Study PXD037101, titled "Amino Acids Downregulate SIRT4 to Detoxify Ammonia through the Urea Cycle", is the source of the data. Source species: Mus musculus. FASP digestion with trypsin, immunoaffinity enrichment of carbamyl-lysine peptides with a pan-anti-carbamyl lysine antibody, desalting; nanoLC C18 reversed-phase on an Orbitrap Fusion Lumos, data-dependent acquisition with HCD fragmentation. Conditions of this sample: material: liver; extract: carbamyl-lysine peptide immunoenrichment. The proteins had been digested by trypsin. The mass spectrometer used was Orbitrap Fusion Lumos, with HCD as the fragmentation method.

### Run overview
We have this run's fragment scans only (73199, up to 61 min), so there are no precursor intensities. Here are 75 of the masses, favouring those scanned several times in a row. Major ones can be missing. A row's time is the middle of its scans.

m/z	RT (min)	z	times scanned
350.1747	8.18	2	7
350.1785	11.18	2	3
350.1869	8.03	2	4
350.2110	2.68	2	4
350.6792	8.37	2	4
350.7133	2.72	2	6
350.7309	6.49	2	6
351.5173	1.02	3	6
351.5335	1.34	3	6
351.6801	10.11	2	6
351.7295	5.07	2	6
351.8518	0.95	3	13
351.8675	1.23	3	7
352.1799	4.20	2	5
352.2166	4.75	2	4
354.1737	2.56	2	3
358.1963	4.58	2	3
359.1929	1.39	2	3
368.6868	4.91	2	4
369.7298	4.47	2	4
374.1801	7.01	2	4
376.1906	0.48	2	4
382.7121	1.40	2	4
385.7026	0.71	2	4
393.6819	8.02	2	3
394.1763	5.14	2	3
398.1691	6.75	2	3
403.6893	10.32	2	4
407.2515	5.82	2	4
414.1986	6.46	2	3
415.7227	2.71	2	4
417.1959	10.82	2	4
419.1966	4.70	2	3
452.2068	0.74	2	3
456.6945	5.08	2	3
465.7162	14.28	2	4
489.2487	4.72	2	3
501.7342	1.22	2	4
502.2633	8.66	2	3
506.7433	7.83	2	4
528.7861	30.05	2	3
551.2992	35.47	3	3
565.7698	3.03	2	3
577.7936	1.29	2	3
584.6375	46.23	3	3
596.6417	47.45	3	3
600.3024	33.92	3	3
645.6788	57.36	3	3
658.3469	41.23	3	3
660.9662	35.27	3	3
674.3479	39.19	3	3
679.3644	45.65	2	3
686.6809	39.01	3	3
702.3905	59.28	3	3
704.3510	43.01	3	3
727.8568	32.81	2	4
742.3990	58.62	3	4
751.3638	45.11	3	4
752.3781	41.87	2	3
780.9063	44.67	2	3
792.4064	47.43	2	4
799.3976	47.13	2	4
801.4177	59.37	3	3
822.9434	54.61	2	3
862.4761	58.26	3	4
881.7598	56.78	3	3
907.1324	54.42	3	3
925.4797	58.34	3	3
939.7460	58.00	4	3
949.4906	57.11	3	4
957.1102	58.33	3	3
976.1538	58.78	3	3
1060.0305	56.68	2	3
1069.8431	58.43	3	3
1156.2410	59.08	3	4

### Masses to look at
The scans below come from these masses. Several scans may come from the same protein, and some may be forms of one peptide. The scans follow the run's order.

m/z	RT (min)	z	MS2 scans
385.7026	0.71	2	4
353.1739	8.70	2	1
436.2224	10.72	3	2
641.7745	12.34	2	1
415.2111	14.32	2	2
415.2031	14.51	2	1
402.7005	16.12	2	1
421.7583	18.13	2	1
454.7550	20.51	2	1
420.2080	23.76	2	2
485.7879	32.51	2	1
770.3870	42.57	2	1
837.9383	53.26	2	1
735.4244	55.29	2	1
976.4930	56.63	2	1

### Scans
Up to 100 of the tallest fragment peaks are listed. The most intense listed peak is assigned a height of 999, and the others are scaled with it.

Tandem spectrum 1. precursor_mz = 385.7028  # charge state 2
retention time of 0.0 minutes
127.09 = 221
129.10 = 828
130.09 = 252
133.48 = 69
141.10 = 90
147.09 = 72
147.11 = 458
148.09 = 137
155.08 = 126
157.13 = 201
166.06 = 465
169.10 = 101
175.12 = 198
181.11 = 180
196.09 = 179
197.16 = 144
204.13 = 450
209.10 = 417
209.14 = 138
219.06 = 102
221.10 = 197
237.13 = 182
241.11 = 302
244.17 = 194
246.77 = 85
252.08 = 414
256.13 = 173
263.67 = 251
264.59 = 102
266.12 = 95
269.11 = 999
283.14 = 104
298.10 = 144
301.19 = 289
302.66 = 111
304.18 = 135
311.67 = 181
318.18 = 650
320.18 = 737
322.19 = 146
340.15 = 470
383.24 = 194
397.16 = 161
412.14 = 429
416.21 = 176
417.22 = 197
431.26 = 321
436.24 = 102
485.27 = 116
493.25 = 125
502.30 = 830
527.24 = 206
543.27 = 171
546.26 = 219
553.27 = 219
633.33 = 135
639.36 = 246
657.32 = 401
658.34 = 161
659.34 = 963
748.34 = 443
Ions assigned: y1 at 147.11, y2 at 204.13, y3 at 318.18, y4 at 431.26, y5 at 502.30, y6 at 639.36, y6^2+ at 320.18, b2 at 269.11, b3 at 340.15, y1-H2O at 129.10, y1-NH3 at 130.09, y5-NH3 at 485.27, y6-NH3^2+ at 311.67, a2 at 241.11
Proposed peptide: MHAINGK
Probability correct: 0.99
Other candidates: n/a
From: Ceruloplasmin (Cp, Q61147) (or a close relative)

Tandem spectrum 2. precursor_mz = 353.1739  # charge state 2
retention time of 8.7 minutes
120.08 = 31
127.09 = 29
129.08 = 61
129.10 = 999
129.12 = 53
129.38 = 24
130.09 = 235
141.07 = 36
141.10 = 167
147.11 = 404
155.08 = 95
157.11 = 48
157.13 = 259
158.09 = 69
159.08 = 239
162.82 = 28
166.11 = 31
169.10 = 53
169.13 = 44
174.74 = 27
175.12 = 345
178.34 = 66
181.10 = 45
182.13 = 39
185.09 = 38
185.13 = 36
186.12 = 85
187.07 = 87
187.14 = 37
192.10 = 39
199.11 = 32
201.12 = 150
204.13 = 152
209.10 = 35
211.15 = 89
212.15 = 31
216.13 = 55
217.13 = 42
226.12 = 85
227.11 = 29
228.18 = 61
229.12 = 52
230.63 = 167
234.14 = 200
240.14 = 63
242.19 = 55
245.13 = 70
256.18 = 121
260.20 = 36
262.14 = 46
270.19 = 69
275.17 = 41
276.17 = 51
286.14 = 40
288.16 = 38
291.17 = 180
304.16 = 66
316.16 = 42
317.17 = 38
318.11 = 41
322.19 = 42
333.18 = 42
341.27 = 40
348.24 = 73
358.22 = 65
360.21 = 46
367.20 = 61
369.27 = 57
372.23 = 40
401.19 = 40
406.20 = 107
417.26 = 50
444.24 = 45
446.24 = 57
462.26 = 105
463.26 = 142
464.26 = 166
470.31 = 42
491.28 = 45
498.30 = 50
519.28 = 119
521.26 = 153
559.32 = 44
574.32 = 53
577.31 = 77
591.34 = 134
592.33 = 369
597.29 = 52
Ions assigned: y1 at 147.11, y2 at 204.13, y3 at 291.17, y4 at 406.20, y5 at 519.28, b2 at 187.07, y1-H2O at 129.10, y1-NH3 at 130.09, y2-H2O at 186.12, a2 at 159.08
Proposed peptide: DALDSGK
Probability correct: 0.98
Other candidates: n/a
From: Tyrosine aminotransferase (Tat, Q8QZR1)

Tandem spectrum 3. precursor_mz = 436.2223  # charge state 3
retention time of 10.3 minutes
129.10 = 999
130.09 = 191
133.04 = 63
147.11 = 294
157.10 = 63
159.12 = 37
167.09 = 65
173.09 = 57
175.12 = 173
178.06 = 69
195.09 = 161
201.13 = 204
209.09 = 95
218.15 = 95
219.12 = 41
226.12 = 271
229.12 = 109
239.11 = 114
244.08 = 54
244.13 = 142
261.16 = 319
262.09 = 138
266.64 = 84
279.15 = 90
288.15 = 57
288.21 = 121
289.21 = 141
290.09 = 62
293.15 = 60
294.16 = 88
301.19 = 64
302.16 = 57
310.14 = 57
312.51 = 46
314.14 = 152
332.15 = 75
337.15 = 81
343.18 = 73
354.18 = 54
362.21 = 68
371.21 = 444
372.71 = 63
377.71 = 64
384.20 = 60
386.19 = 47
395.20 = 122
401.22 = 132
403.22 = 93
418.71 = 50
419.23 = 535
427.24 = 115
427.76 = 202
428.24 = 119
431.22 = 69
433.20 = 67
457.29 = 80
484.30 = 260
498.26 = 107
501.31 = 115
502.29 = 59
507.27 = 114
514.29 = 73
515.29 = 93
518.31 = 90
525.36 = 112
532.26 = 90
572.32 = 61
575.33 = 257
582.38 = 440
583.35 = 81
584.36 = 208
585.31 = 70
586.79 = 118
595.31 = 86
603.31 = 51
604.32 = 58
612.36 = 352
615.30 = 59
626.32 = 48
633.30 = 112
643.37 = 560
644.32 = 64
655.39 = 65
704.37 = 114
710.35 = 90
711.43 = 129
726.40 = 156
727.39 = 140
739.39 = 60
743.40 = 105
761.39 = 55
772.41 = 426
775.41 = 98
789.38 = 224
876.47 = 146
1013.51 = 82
Ions assigned: y1 at 147.11, y2 at 261.16, y3 at 362.21, y4 at 419.23, y5 at 518.31, y6 at 575.33, y7 at 704.37, y8 at 775.41, y9 at 876.47, y10 at 1013.51, y11^3+ at 384.20, b2 at 157.10, b3 at 294.16, b4 at 431.22, b5 at 532.26, b5^2+ at 266.64, b6 at 603.31, b6^2+ at 302.16, b8 at 789.38, b8^2+ at 395.20, y1-NH3 at 130.09, y2-NH3 at 244.13, y3-NH3^2+ at 173.09, y4-H2O at 401.22, y6-H2O^2+ at 279.15, y10-H2O^2+ at 498.26, b6-H2O^2+ at 293.15, b8-H2O^2+ at 386.19, a2 at 129.10, a4 at 403.22, GHH internal at 332.15
Proposed peptide: VGHHTAEGVGTNK
Probability correct: 0.99
Other candidates: n/a
From: Double-stranded RNA-binding protein Staufen homolog 1 (Stau1, Q9Z108)

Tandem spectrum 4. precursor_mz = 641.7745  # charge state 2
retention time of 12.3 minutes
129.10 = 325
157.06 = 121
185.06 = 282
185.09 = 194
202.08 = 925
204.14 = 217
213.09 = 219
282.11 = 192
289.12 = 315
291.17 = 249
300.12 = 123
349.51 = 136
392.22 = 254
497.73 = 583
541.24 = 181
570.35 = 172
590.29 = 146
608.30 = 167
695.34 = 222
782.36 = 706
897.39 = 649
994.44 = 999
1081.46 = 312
Ions assigned: y2 at 204.14, y3 at 291.17, y4 at 392.22, y6 at 608.30, y8 at 782.36, y9 at 897.39, y10 at 994.44, y10^2+ at 497.73, y11^2+ at 541.24, b2 at 202.08, b3 at 289.12, y1-H2O at 129.10, y6-H2O at 590.29, b2-NH3 at 185.06, SP internal at 185.09, PD internal at 213.09, SPD internal at 300.12
Proposed peptide: SNSPDSSTDTSGK
Probability correct: 0.99
Other candidates: n/a
From: Poly(A) RNA polymerase, mitochondrial (Mtpap, Q9D0D3)

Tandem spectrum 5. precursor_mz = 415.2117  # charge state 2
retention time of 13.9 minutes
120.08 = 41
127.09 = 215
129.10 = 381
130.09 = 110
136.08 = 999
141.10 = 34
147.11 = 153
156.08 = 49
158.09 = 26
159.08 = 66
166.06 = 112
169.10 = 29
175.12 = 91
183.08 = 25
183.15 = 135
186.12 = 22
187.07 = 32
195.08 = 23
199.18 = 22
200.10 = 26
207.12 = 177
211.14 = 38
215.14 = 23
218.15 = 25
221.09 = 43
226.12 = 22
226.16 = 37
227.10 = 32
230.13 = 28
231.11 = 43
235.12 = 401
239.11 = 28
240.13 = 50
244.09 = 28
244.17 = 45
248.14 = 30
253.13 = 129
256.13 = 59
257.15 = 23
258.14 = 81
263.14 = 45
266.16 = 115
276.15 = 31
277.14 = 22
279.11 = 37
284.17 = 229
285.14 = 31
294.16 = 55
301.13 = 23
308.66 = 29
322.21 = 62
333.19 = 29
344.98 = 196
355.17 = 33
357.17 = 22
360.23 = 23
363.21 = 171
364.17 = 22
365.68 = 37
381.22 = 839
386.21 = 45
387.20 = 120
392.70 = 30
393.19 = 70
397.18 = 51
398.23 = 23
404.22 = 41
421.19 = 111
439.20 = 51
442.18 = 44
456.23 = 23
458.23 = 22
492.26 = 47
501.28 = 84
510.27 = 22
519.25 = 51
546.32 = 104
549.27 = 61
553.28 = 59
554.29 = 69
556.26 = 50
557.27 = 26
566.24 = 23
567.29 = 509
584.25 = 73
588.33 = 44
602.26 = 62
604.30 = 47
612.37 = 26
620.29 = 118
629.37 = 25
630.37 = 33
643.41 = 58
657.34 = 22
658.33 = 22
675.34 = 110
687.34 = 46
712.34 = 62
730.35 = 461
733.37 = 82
Ions assigned: y1 at 147.11, y2 at 284.17, y3 at 381.22, y4 at 510.27, y5 at 567.29, y6 at 730.35, y6^2+ at 365.68, b2 at 263.14, y1-H2O at 129.10, y1-NH3 at 130.09, y2-H2O at 266.16, y3-H2O at 363.21, y4-H2O at 492.26, y5-H2O at 549.27, y6-H2O at 712.34, y6-NH3^2+ at 357.17, GEPH internal at 421.19, imm. Y at 136.08
Proposed peptide: VYGEPHK
Probability correct: 0.90
Other candidates: n/a
From: Protein transport protein Sec24A (Sec24a, Q3U2P1)

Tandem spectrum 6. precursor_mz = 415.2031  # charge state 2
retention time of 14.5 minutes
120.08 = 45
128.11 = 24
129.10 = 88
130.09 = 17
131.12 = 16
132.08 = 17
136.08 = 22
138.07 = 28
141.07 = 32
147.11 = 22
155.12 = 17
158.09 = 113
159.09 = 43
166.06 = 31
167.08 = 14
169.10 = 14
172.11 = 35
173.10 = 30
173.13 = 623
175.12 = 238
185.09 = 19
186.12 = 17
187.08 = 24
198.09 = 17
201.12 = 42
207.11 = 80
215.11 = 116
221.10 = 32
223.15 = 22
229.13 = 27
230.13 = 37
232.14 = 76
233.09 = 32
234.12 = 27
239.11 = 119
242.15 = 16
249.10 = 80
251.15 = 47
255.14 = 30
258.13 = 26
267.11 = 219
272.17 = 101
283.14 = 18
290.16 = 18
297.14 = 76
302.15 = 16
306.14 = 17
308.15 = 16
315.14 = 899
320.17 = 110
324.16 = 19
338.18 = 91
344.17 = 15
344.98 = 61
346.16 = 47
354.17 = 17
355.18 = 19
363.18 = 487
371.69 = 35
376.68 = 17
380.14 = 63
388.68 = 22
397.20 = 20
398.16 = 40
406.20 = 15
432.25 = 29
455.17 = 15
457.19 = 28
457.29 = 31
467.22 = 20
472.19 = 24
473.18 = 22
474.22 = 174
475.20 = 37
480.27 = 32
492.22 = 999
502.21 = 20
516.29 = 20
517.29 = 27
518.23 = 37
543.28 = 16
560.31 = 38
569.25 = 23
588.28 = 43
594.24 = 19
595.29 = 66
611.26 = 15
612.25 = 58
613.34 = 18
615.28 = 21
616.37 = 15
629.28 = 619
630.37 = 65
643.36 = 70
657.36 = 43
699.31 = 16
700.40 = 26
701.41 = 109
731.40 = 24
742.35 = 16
Ions assigned: y1 at 175.12, y2 at 232.14, y3 at 363.18, y4 at 492.22, y5 at 629.28, y5^2+ at 315.14, y6^2+ at 371.69, b2 at 201.12, b3 at 338.18, b4 at 467.22, y1-NH3 at 158.09, y2-NH3 at 215.11, y4-H2O at 474.22, y4-NH3 at 475.20, y5-NH3 at 612.25, y5-H2O^2+ at 306.14, b3-H2O at 320.17, a2 at 173.13, prec-H2O^2+ at 406.20, LH-CO internal at 223.15, HE-CO internal at 239.11, HE-H2O internal at 249.10, LH internal at 251.15, HE internal at 267.11, HEMG internal at 455.17
Proposed peptide: SLHEMGR
Probability correct: 0.99
Other candidates: n/a
From: Methylthioribose-1-phosphate isomerase (Mri1, Q9CQT1)

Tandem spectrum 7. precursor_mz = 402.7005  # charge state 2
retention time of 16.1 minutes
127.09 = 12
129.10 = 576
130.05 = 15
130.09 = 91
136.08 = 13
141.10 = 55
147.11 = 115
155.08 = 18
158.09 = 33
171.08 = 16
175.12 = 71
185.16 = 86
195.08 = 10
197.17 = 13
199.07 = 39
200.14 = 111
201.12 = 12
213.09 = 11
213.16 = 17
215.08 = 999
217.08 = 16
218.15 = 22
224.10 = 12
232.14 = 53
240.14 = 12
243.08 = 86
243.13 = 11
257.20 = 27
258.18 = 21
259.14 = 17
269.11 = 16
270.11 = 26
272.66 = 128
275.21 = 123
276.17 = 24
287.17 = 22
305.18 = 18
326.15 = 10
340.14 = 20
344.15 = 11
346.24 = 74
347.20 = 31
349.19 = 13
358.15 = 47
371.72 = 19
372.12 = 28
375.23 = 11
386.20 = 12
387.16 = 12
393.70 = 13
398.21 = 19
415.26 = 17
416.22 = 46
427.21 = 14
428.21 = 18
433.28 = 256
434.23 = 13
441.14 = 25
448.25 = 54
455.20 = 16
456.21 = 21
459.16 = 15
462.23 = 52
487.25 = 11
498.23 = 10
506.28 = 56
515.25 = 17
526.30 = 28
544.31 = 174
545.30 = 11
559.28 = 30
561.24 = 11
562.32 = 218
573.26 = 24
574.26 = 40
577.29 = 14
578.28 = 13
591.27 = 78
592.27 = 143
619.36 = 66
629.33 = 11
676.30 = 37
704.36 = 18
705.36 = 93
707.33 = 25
Ions assigned: y1 at 147.11, y2 at 218.15, y3 at 305.18, y4 at 434.23, y5 at 562.32, b2 at 243.08, y1-H2O at 129.10, y1-NH3 at 130.09, y2-H2O at 200.14, y2-NH3 at 201.12, y3-H2O at 287.17, y4-H2O at 416.22, y5-H2O at 544.31, y5-NH3 at 545.30, y5-H2O^2+ at 272.66, a2 at 215.08, prec-H2O^2+ at 393.70
Proposed peptide: [Gln->pyro-Glu]-QMKESAK
Probability correct: 0.98
Other candidates: n/a
From: POTE ankyrin domain family member 1 (Potefam1, A0A8V5KX55)

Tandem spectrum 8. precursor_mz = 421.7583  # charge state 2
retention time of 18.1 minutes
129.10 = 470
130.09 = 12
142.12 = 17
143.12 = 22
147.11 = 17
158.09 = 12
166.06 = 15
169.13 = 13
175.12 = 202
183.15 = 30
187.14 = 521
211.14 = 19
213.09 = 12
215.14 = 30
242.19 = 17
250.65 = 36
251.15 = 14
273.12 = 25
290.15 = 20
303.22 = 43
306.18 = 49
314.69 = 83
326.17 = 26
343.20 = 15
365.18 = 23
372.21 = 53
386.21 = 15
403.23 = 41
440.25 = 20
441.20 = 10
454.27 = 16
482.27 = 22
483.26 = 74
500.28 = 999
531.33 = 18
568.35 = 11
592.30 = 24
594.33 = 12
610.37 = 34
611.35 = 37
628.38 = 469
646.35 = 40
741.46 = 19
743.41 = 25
Ions assigned: none
Proposed peptide: no peptide assigned

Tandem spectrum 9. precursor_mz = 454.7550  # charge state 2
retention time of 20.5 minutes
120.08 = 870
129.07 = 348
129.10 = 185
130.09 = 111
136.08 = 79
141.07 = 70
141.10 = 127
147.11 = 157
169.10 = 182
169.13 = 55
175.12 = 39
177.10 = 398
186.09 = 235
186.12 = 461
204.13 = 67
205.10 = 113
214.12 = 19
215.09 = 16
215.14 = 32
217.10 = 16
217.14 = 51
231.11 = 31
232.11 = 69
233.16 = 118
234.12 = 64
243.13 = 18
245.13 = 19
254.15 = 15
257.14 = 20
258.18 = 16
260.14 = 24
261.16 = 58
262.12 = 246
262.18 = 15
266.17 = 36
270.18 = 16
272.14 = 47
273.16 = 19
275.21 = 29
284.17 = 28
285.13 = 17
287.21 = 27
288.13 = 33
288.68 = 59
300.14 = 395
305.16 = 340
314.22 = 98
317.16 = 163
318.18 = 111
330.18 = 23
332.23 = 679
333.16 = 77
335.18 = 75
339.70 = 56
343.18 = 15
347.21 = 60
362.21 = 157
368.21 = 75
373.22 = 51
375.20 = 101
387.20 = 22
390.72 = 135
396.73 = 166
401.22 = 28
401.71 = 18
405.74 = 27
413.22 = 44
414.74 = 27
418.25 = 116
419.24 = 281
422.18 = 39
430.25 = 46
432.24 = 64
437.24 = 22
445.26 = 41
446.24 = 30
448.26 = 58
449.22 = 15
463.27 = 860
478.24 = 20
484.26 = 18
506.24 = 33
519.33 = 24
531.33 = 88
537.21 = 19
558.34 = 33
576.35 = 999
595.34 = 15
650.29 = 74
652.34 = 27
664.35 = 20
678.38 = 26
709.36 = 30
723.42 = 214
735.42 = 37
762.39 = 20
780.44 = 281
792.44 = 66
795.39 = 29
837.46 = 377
Ions assigned: y1 at 147.11, y2 at 332.23, y3 at 463.27, y4 at 576.35, y4^2+ at 288.68, y5 at 723.42, y5^2+ at 362.21, y6 at 780.44, y6^2+ at 390.72, y7 at 837.46, y7^2+ at 419.24, b2 at 129.07, b3 at 186.09, b4 at 333.16, b5 at 446.24, b7 at 762.39, y1-H2O at 129.10, y1-NH3 at 130.09, y2-H2O at 314.22, y3-H2O at 445.26, y4-H2O at 558.34, a4 at 305.16, a5 at 418.25, GF-CO internal at 177.10, GF internal at 205.10, FL-CO internal at 233.16, FL internal at 261.16, GGF internal at 262.12, MK[Carbamidomethyl] internal at 317.16, GFL internal at 318.18, GGFL internal at 375.20, LMK[Carbamidomethyl] internal at 430.25, GFLM internal at 449.22, imm. F at 120.08
Proposed peptide: AGGFLMK[Carbamidomethyl]K
Probability correct: 0.75
Other candidates: n/a
From: Phosphoglycerate kinase 1 (Pgk1, P09411), if the peptide is right

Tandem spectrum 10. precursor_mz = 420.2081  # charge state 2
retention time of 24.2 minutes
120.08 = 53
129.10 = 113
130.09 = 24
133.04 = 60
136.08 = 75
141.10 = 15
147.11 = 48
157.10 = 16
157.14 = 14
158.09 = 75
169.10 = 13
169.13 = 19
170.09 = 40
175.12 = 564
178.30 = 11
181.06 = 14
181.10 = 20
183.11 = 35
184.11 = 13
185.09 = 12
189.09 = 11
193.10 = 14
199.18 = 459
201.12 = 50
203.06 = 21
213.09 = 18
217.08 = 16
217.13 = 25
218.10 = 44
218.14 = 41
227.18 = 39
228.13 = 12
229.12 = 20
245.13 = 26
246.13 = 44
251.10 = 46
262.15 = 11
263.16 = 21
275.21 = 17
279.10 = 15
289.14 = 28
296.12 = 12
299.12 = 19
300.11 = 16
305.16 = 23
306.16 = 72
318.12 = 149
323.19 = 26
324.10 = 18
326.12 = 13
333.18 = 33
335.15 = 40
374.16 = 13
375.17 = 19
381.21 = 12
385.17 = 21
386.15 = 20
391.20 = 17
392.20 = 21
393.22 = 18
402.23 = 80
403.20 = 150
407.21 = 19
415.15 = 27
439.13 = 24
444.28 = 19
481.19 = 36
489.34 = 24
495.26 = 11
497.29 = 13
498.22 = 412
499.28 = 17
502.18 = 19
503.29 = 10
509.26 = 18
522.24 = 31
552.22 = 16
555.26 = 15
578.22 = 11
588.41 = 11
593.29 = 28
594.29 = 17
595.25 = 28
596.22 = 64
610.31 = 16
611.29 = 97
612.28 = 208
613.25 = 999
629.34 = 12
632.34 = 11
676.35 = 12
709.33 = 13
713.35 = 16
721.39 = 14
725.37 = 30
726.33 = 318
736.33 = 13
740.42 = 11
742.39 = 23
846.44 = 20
Ions assigned: none
Proposed peptide: not identified

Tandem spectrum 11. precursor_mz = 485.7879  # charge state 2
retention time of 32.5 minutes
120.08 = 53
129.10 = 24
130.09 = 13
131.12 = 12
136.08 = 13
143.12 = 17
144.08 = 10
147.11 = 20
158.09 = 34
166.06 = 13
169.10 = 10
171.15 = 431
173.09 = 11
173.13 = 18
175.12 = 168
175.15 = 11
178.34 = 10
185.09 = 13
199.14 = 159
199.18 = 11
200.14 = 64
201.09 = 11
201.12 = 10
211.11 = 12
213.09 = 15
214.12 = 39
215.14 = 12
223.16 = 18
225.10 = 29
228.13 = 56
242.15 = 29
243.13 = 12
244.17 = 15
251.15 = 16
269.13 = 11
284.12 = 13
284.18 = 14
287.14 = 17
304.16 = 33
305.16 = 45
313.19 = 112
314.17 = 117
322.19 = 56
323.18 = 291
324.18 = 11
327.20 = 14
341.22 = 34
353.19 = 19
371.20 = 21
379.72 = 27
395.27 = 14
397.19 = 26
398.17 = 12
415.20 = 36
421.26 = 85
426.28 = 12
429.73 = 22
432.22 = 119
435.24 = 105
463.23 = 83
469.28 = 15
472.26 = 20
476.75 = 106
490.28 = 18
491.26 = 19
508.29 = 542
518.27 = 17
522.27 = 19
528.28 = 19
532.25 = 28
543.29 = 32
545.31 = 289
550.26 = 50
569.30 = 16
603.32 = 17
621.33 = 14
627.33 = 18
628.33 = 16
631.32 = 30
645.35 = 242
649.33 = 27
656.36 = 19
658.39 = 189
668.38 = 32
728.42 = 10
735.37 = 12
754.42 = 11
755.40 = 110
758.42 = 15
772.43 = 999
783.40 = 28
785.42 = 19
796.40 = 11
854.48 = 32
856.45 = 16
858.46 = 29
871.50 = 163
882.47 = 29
Ions assigned: y1 at 175.12, y2 at 304.16, y3 at 432.22, y4 at 545.31, y5 at 658.39, y6 at 772.43, y7 at 871.50, b2 at 199.14, b3 at 313.19, y1-NH3 at 158.09, y2-NH3 at 287.14, y3-NH3 at 415.20, y4-NH3 at 528.28, y6-H2O at 754.42, y6-NH3 at 755.40, y7-NH3 at 854.48, a2 at 171.15, NL-CO internal at 200.14, VN internal at 214.12, NL internal at 228.13, LQ internal at 242.15, VNL internal at 327.20, NLL internal at 341.22, NLLQ internal at 469.28
Proposed peptide: VVNLLQER
Probability correct: 0.99
Other candidates: n/a
From: Protein transport protein Sec24A (Sec24a, Q3U2P1)

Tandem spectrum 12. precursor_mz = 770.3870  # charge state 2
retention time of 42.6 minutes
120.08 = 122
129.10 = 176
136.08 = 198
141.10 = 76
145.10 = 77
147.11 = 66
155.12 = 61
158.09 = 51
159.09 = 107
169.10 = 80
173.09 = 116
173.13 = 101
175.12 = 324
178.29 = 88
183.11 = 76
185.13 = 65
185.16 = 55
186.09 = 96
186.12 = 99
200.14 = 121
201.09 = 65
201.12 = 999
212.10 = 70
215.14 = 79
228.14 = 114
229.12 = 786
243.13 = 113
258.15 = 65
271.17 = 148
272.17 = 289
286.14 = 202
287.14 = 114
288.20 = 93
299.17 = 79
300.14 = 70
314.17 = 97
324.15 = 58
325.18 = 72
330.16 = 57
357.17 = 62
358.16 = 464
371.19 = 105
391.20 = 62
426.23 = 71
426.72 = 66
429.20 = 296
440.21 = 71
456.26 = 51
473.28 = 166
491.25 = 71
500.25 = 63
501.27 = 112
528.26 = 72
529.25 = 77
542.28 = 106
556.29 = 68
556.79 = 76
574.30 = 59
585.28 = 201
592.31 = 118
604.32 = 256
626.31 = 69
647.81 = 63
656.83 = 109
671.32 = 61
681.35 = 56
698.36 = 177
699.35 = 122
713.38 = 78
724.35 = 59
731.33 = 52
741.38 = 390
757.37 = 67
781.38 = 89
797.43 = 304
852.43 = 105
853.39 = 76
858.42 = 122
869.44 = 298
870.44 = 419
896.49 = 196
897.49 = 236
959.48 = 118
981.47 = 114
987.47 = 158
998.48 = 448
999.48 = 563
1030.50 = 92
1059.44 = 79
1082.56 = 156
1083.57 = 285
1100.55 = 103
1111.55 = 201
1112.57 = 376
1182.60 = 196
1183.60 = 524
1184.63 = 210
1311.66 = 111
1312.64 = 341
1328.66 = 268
Ions assigned: y1 at 175.12, y2 at 288.20, y4 at 473.28, y5 at 604.32, y6 at 741.38, y6^2+ at 371.19, y7 at 869.44, y8 at 998.48, y9 at 1111.55, y9^2+ at 556.29, y10 at 1182.60, y11 at 1311.66, b2 at 229.12, b3 at 358.16, b4 at 429.20, b5 at 542.28, b6 at 671.32, y1-NH3 at 158.09, y2-NH3 at 271.17, y4-NH3 at 456.26, y6-NH3 at 724.35, y8-NH3 at 981.47, y11-NH3^2+ at 647.81, b7-H2O at 781.38, a2 at 201.12, NAL internal at 299.17, LEA internal at 314.17, y9^2+ isotope at 556.79, y8 isotope at 999.48
Proposed peptide: DLEALEQHMNALR
Probability correct: 0.99
Other candidates: n/a
From: Apolipoprotein L 9b (Apol9b, Q8C7I4)

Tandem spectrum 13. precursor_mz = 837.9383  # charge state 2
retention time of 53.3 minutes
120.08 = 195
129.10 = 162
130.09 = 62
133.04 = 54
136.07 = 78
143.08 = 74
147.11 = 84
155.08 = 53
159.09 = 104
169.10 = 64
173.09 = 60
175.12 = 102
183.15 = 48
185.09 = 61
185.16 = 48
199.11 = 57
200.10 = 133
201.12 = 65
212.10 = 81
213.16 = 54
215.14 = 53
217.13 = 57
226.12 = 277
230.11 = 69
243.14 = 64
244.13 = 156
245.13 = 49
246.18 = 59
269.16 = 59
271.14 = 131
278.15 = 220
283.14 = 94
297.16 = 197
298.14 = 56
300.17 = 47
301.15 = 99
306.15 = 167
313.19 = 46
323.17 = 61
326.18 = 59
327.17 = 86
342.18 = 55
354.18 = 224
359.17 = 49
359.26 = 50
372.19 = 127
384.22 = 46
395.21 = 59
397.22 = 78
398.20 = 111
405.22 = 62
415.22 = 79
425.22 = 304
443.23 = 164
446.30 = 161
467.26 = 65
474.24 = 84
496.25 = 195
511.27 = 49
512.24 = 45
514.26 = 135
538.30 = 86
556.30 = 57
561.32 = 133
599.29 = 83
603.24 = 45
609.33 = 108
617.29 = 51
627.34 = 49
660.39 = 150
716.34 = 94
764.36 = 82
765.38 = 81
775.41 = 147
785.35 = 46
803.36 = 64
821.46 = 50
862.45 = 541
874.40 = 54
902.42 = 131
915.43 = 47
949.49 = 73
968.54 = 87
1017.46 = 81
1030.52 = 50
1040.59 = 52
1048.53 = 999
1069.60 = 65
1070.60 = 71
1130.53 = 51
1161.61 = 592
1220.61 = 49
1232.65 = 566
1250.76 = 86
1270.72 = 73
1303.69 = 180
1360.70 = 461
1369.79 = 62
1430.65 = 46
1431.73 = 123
Ions assigned: y1 at 147.11, y2 at 246.18, y3 at 359.26, y4 at 446.30, y5 at 561.32, y6 at 660.39, y7 at 775.41, y8 at 862.45, y9 at 1048.53, y10 at 1161.61, y11 at 1232.65, y12 at 1303.69, y13 at 1360.70, y14 at 1431.73, b2 at 143.08, b3 at 244.13, b5 at 372.19, b6 at 443.23, b7 at 514.26, b8 at 627.34, y1-H2O at 129.10, y1-NH3 at 130.09, y9-H2O at 1030.52, b3-H2O at 226.12, b4-H2O at 297.16, b5-H2O at 354.18, b6-H2O at 425.22, b7-H2O at 496.25, b8-H2O at 609.33, AT-H2O internal at 155.08, AT internal at 173.09, LV-CO internal at 185.16, AGA internal at 200.10, SL internal at 201.12, TAG-H2O internal at 212.10, LV internal at 213.16, TAG internal at 230.11, AGAA internal at 271.14, LW internal at 300.17, ATAG internal at 301.15, imm. W at 159.09
Proposed peptide: AATAGAALWSDVDSLVK
Probability correct: 0.60
Other candidates: ATAAGAALWSDVDSLVK [0.40]
Another sequence also explains some of the peaks.
From: Apolipoprotein L 9b (Apol9b, Q8C7I4), if the peptide is right

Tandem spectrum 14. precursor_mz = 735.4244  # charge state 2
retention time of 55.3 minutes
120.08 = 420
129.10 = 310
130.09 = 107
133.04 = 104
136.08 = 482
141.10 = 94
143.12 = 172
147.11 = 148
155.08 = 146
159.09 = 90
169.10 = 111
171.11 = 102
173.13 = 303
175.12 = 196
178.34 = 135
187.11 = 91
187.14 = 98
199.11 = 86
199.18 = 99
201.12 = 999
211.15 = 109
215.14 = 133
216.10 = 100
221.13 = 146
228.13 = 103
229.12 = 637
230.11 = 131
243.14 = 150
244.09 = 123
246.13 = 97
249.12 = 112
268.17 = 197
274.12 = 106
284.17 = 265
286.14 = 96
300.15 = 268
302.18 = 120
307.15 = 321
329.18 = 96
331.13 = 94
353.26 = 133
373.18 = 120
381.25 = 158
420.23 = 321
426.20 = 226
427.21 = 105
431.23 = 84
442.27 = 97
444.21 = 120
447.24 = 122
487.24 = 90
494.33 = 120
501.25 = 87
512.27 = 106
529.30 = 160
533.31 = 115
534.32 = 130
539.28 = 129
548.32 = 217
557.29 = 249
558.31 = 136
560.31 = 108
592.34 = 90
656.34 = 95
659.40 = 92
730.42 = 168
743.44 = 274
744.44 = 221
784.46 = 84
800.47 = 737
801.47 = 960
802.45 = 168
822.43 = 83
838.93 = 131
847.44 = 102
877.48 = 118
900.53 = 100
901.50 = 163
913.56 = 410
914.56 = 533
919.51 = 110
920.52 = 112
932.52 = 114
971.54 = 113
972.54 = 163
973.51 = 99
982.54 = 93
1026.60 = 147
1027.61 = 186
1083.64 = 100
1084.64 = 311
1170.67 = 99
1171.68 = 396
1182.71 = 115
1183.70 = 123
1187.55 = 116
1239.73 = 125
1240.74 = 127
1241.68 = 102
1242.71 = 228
Ions assigned: y1 at 147.11, y2 at 307.15, y3 at 420.23, y4 at 533.31, y6 at 743.44, y7 at 800.47, y8 at 913.56, b2 at 229.12, b3 at 300.15, b5 at 444.21, b6 at 557.29, y1-H2O at 129.10, y1-NH3 at 130.09, b5-H2O at 426.20, b6-H2O at 539.28, a2 at 201.12, a6 at 529.30, ASG internal at 216.10, IGP internal at 268.17, IASG internal at 329.18, LIGP internal at 381.25, imm. C(cam) at 133.04
Proposed peptide: DIASGLIGPLILC[Carbamidomethyl]K
Probability correct: 0.99
Other candidates: n/a
From: Ceruloplasmin (Cp, Q61147)

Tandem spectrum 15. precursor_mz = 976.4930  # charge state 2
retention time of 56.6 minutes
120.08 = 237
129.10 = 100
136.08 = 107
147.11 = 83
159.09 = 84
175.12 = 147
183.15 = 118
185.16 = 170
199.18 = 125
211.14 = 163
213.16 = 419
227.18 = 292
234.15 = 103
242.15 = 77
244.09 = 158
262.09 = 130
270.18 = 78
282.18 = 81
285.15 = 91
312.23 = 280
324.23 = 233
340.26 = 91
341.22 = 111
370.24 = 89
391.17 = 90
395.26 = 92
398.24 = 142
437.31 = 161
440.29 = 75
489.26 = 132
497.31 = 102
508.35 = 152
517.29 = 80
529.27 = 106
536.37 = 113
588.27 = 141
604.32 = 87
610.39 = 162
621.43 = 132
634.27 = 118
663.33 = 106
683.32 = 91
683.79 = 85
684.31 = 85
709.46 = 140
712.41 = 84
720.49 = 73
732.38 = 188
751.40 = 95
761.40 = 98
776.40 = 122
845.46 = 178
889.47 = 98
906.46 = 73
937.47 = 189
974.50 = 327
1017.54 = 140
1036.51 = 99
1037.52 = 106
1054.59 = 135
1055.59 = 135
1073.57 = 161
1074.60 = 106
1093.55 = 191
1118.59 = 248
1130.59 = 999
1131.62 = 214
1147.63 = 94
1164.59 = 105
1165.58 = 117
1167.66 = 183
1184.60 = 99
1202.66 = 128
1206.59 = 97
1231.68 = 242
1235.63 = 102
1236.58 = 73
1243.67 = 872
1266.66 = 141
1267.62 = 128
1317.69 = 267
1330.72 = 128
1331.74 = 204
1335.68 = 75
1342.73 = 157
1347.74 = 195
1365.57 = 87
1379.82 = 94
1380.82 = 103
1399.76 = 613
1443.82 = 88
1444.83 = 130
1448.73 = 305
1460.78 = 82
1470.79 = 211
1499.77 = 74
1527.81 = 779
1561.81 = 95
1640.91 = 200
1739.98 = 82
Ions assigned: y1 at 175.12, y4 at 517.29, y6 at 761.40, y9 at 1074.60, y10 at 1131.62, y11 at 1202.66, y12 at 1317.69, y13 at 1448.73, y14 at 1561.81, b3 at 244.09, b4 at 391.17, imm. F at 120.08, imm. W at 159.09
Proposed peptide: DGAFLMDAGSLLMLWVGR
Probability correct: 0.90
Other candidates: n/a
From: Protein transport protein Sec24A (Sec24a, Q3U2P1)

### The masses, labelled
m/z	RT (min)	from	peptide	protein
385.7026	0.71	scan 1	MHAINGK	Cp (or a close relative)
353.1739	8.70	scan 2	DALDSGK	Tat
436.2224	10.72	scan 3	VGHHTAEGVGTNK	Stau1
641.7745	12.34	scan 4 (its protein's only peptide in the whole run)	SNSPDSSTDTSGK	Mtpap (rests on one peptide)
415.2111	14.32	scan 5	VYGEPHK	Sec24a
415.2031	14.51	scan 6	SLHEMGR	Mri1
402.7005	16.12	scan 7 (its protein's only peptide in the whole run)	[Gln->pyro-Glu]-QMKESAK	Potefam1 (rests on one peptide)
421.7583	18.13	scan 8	no label	-
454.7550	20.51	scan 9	AGGFLMK[Carbamidomethyl]K (uncertain)	Pgk1, if the peptide is right
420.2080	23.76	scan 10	no label	-
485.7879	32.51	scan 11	VVNLLQER	Sec24a
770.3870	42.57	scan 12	DLEALEQHMNALR	Apol9b
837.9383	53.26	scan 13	AATAGAALWSDVDSLVK (uncertain)	Apol9b, if the peptide is right
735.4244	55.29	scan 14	DIASGLIGPLILC[Carbamidomethyl]K	Cp
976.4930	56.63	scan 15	DGAFLMDAGSLLMLWVGR	Sec24a

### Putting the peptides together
- Scans 1 and 14: 2 peptides of Ceruloplasmin (Cp, Q61147). These scans cover residues 187-200 and 953-959 of its 1061 residues. 1 of the peptides could also come from a close relative.
- Scans 5, 11 and 15: 3 peptides of Protein transport protein Sec24A (Sec24a, Q3U2P1). These scans cover residues 347-354, 470-476 and 978-995 of its 1090 residues.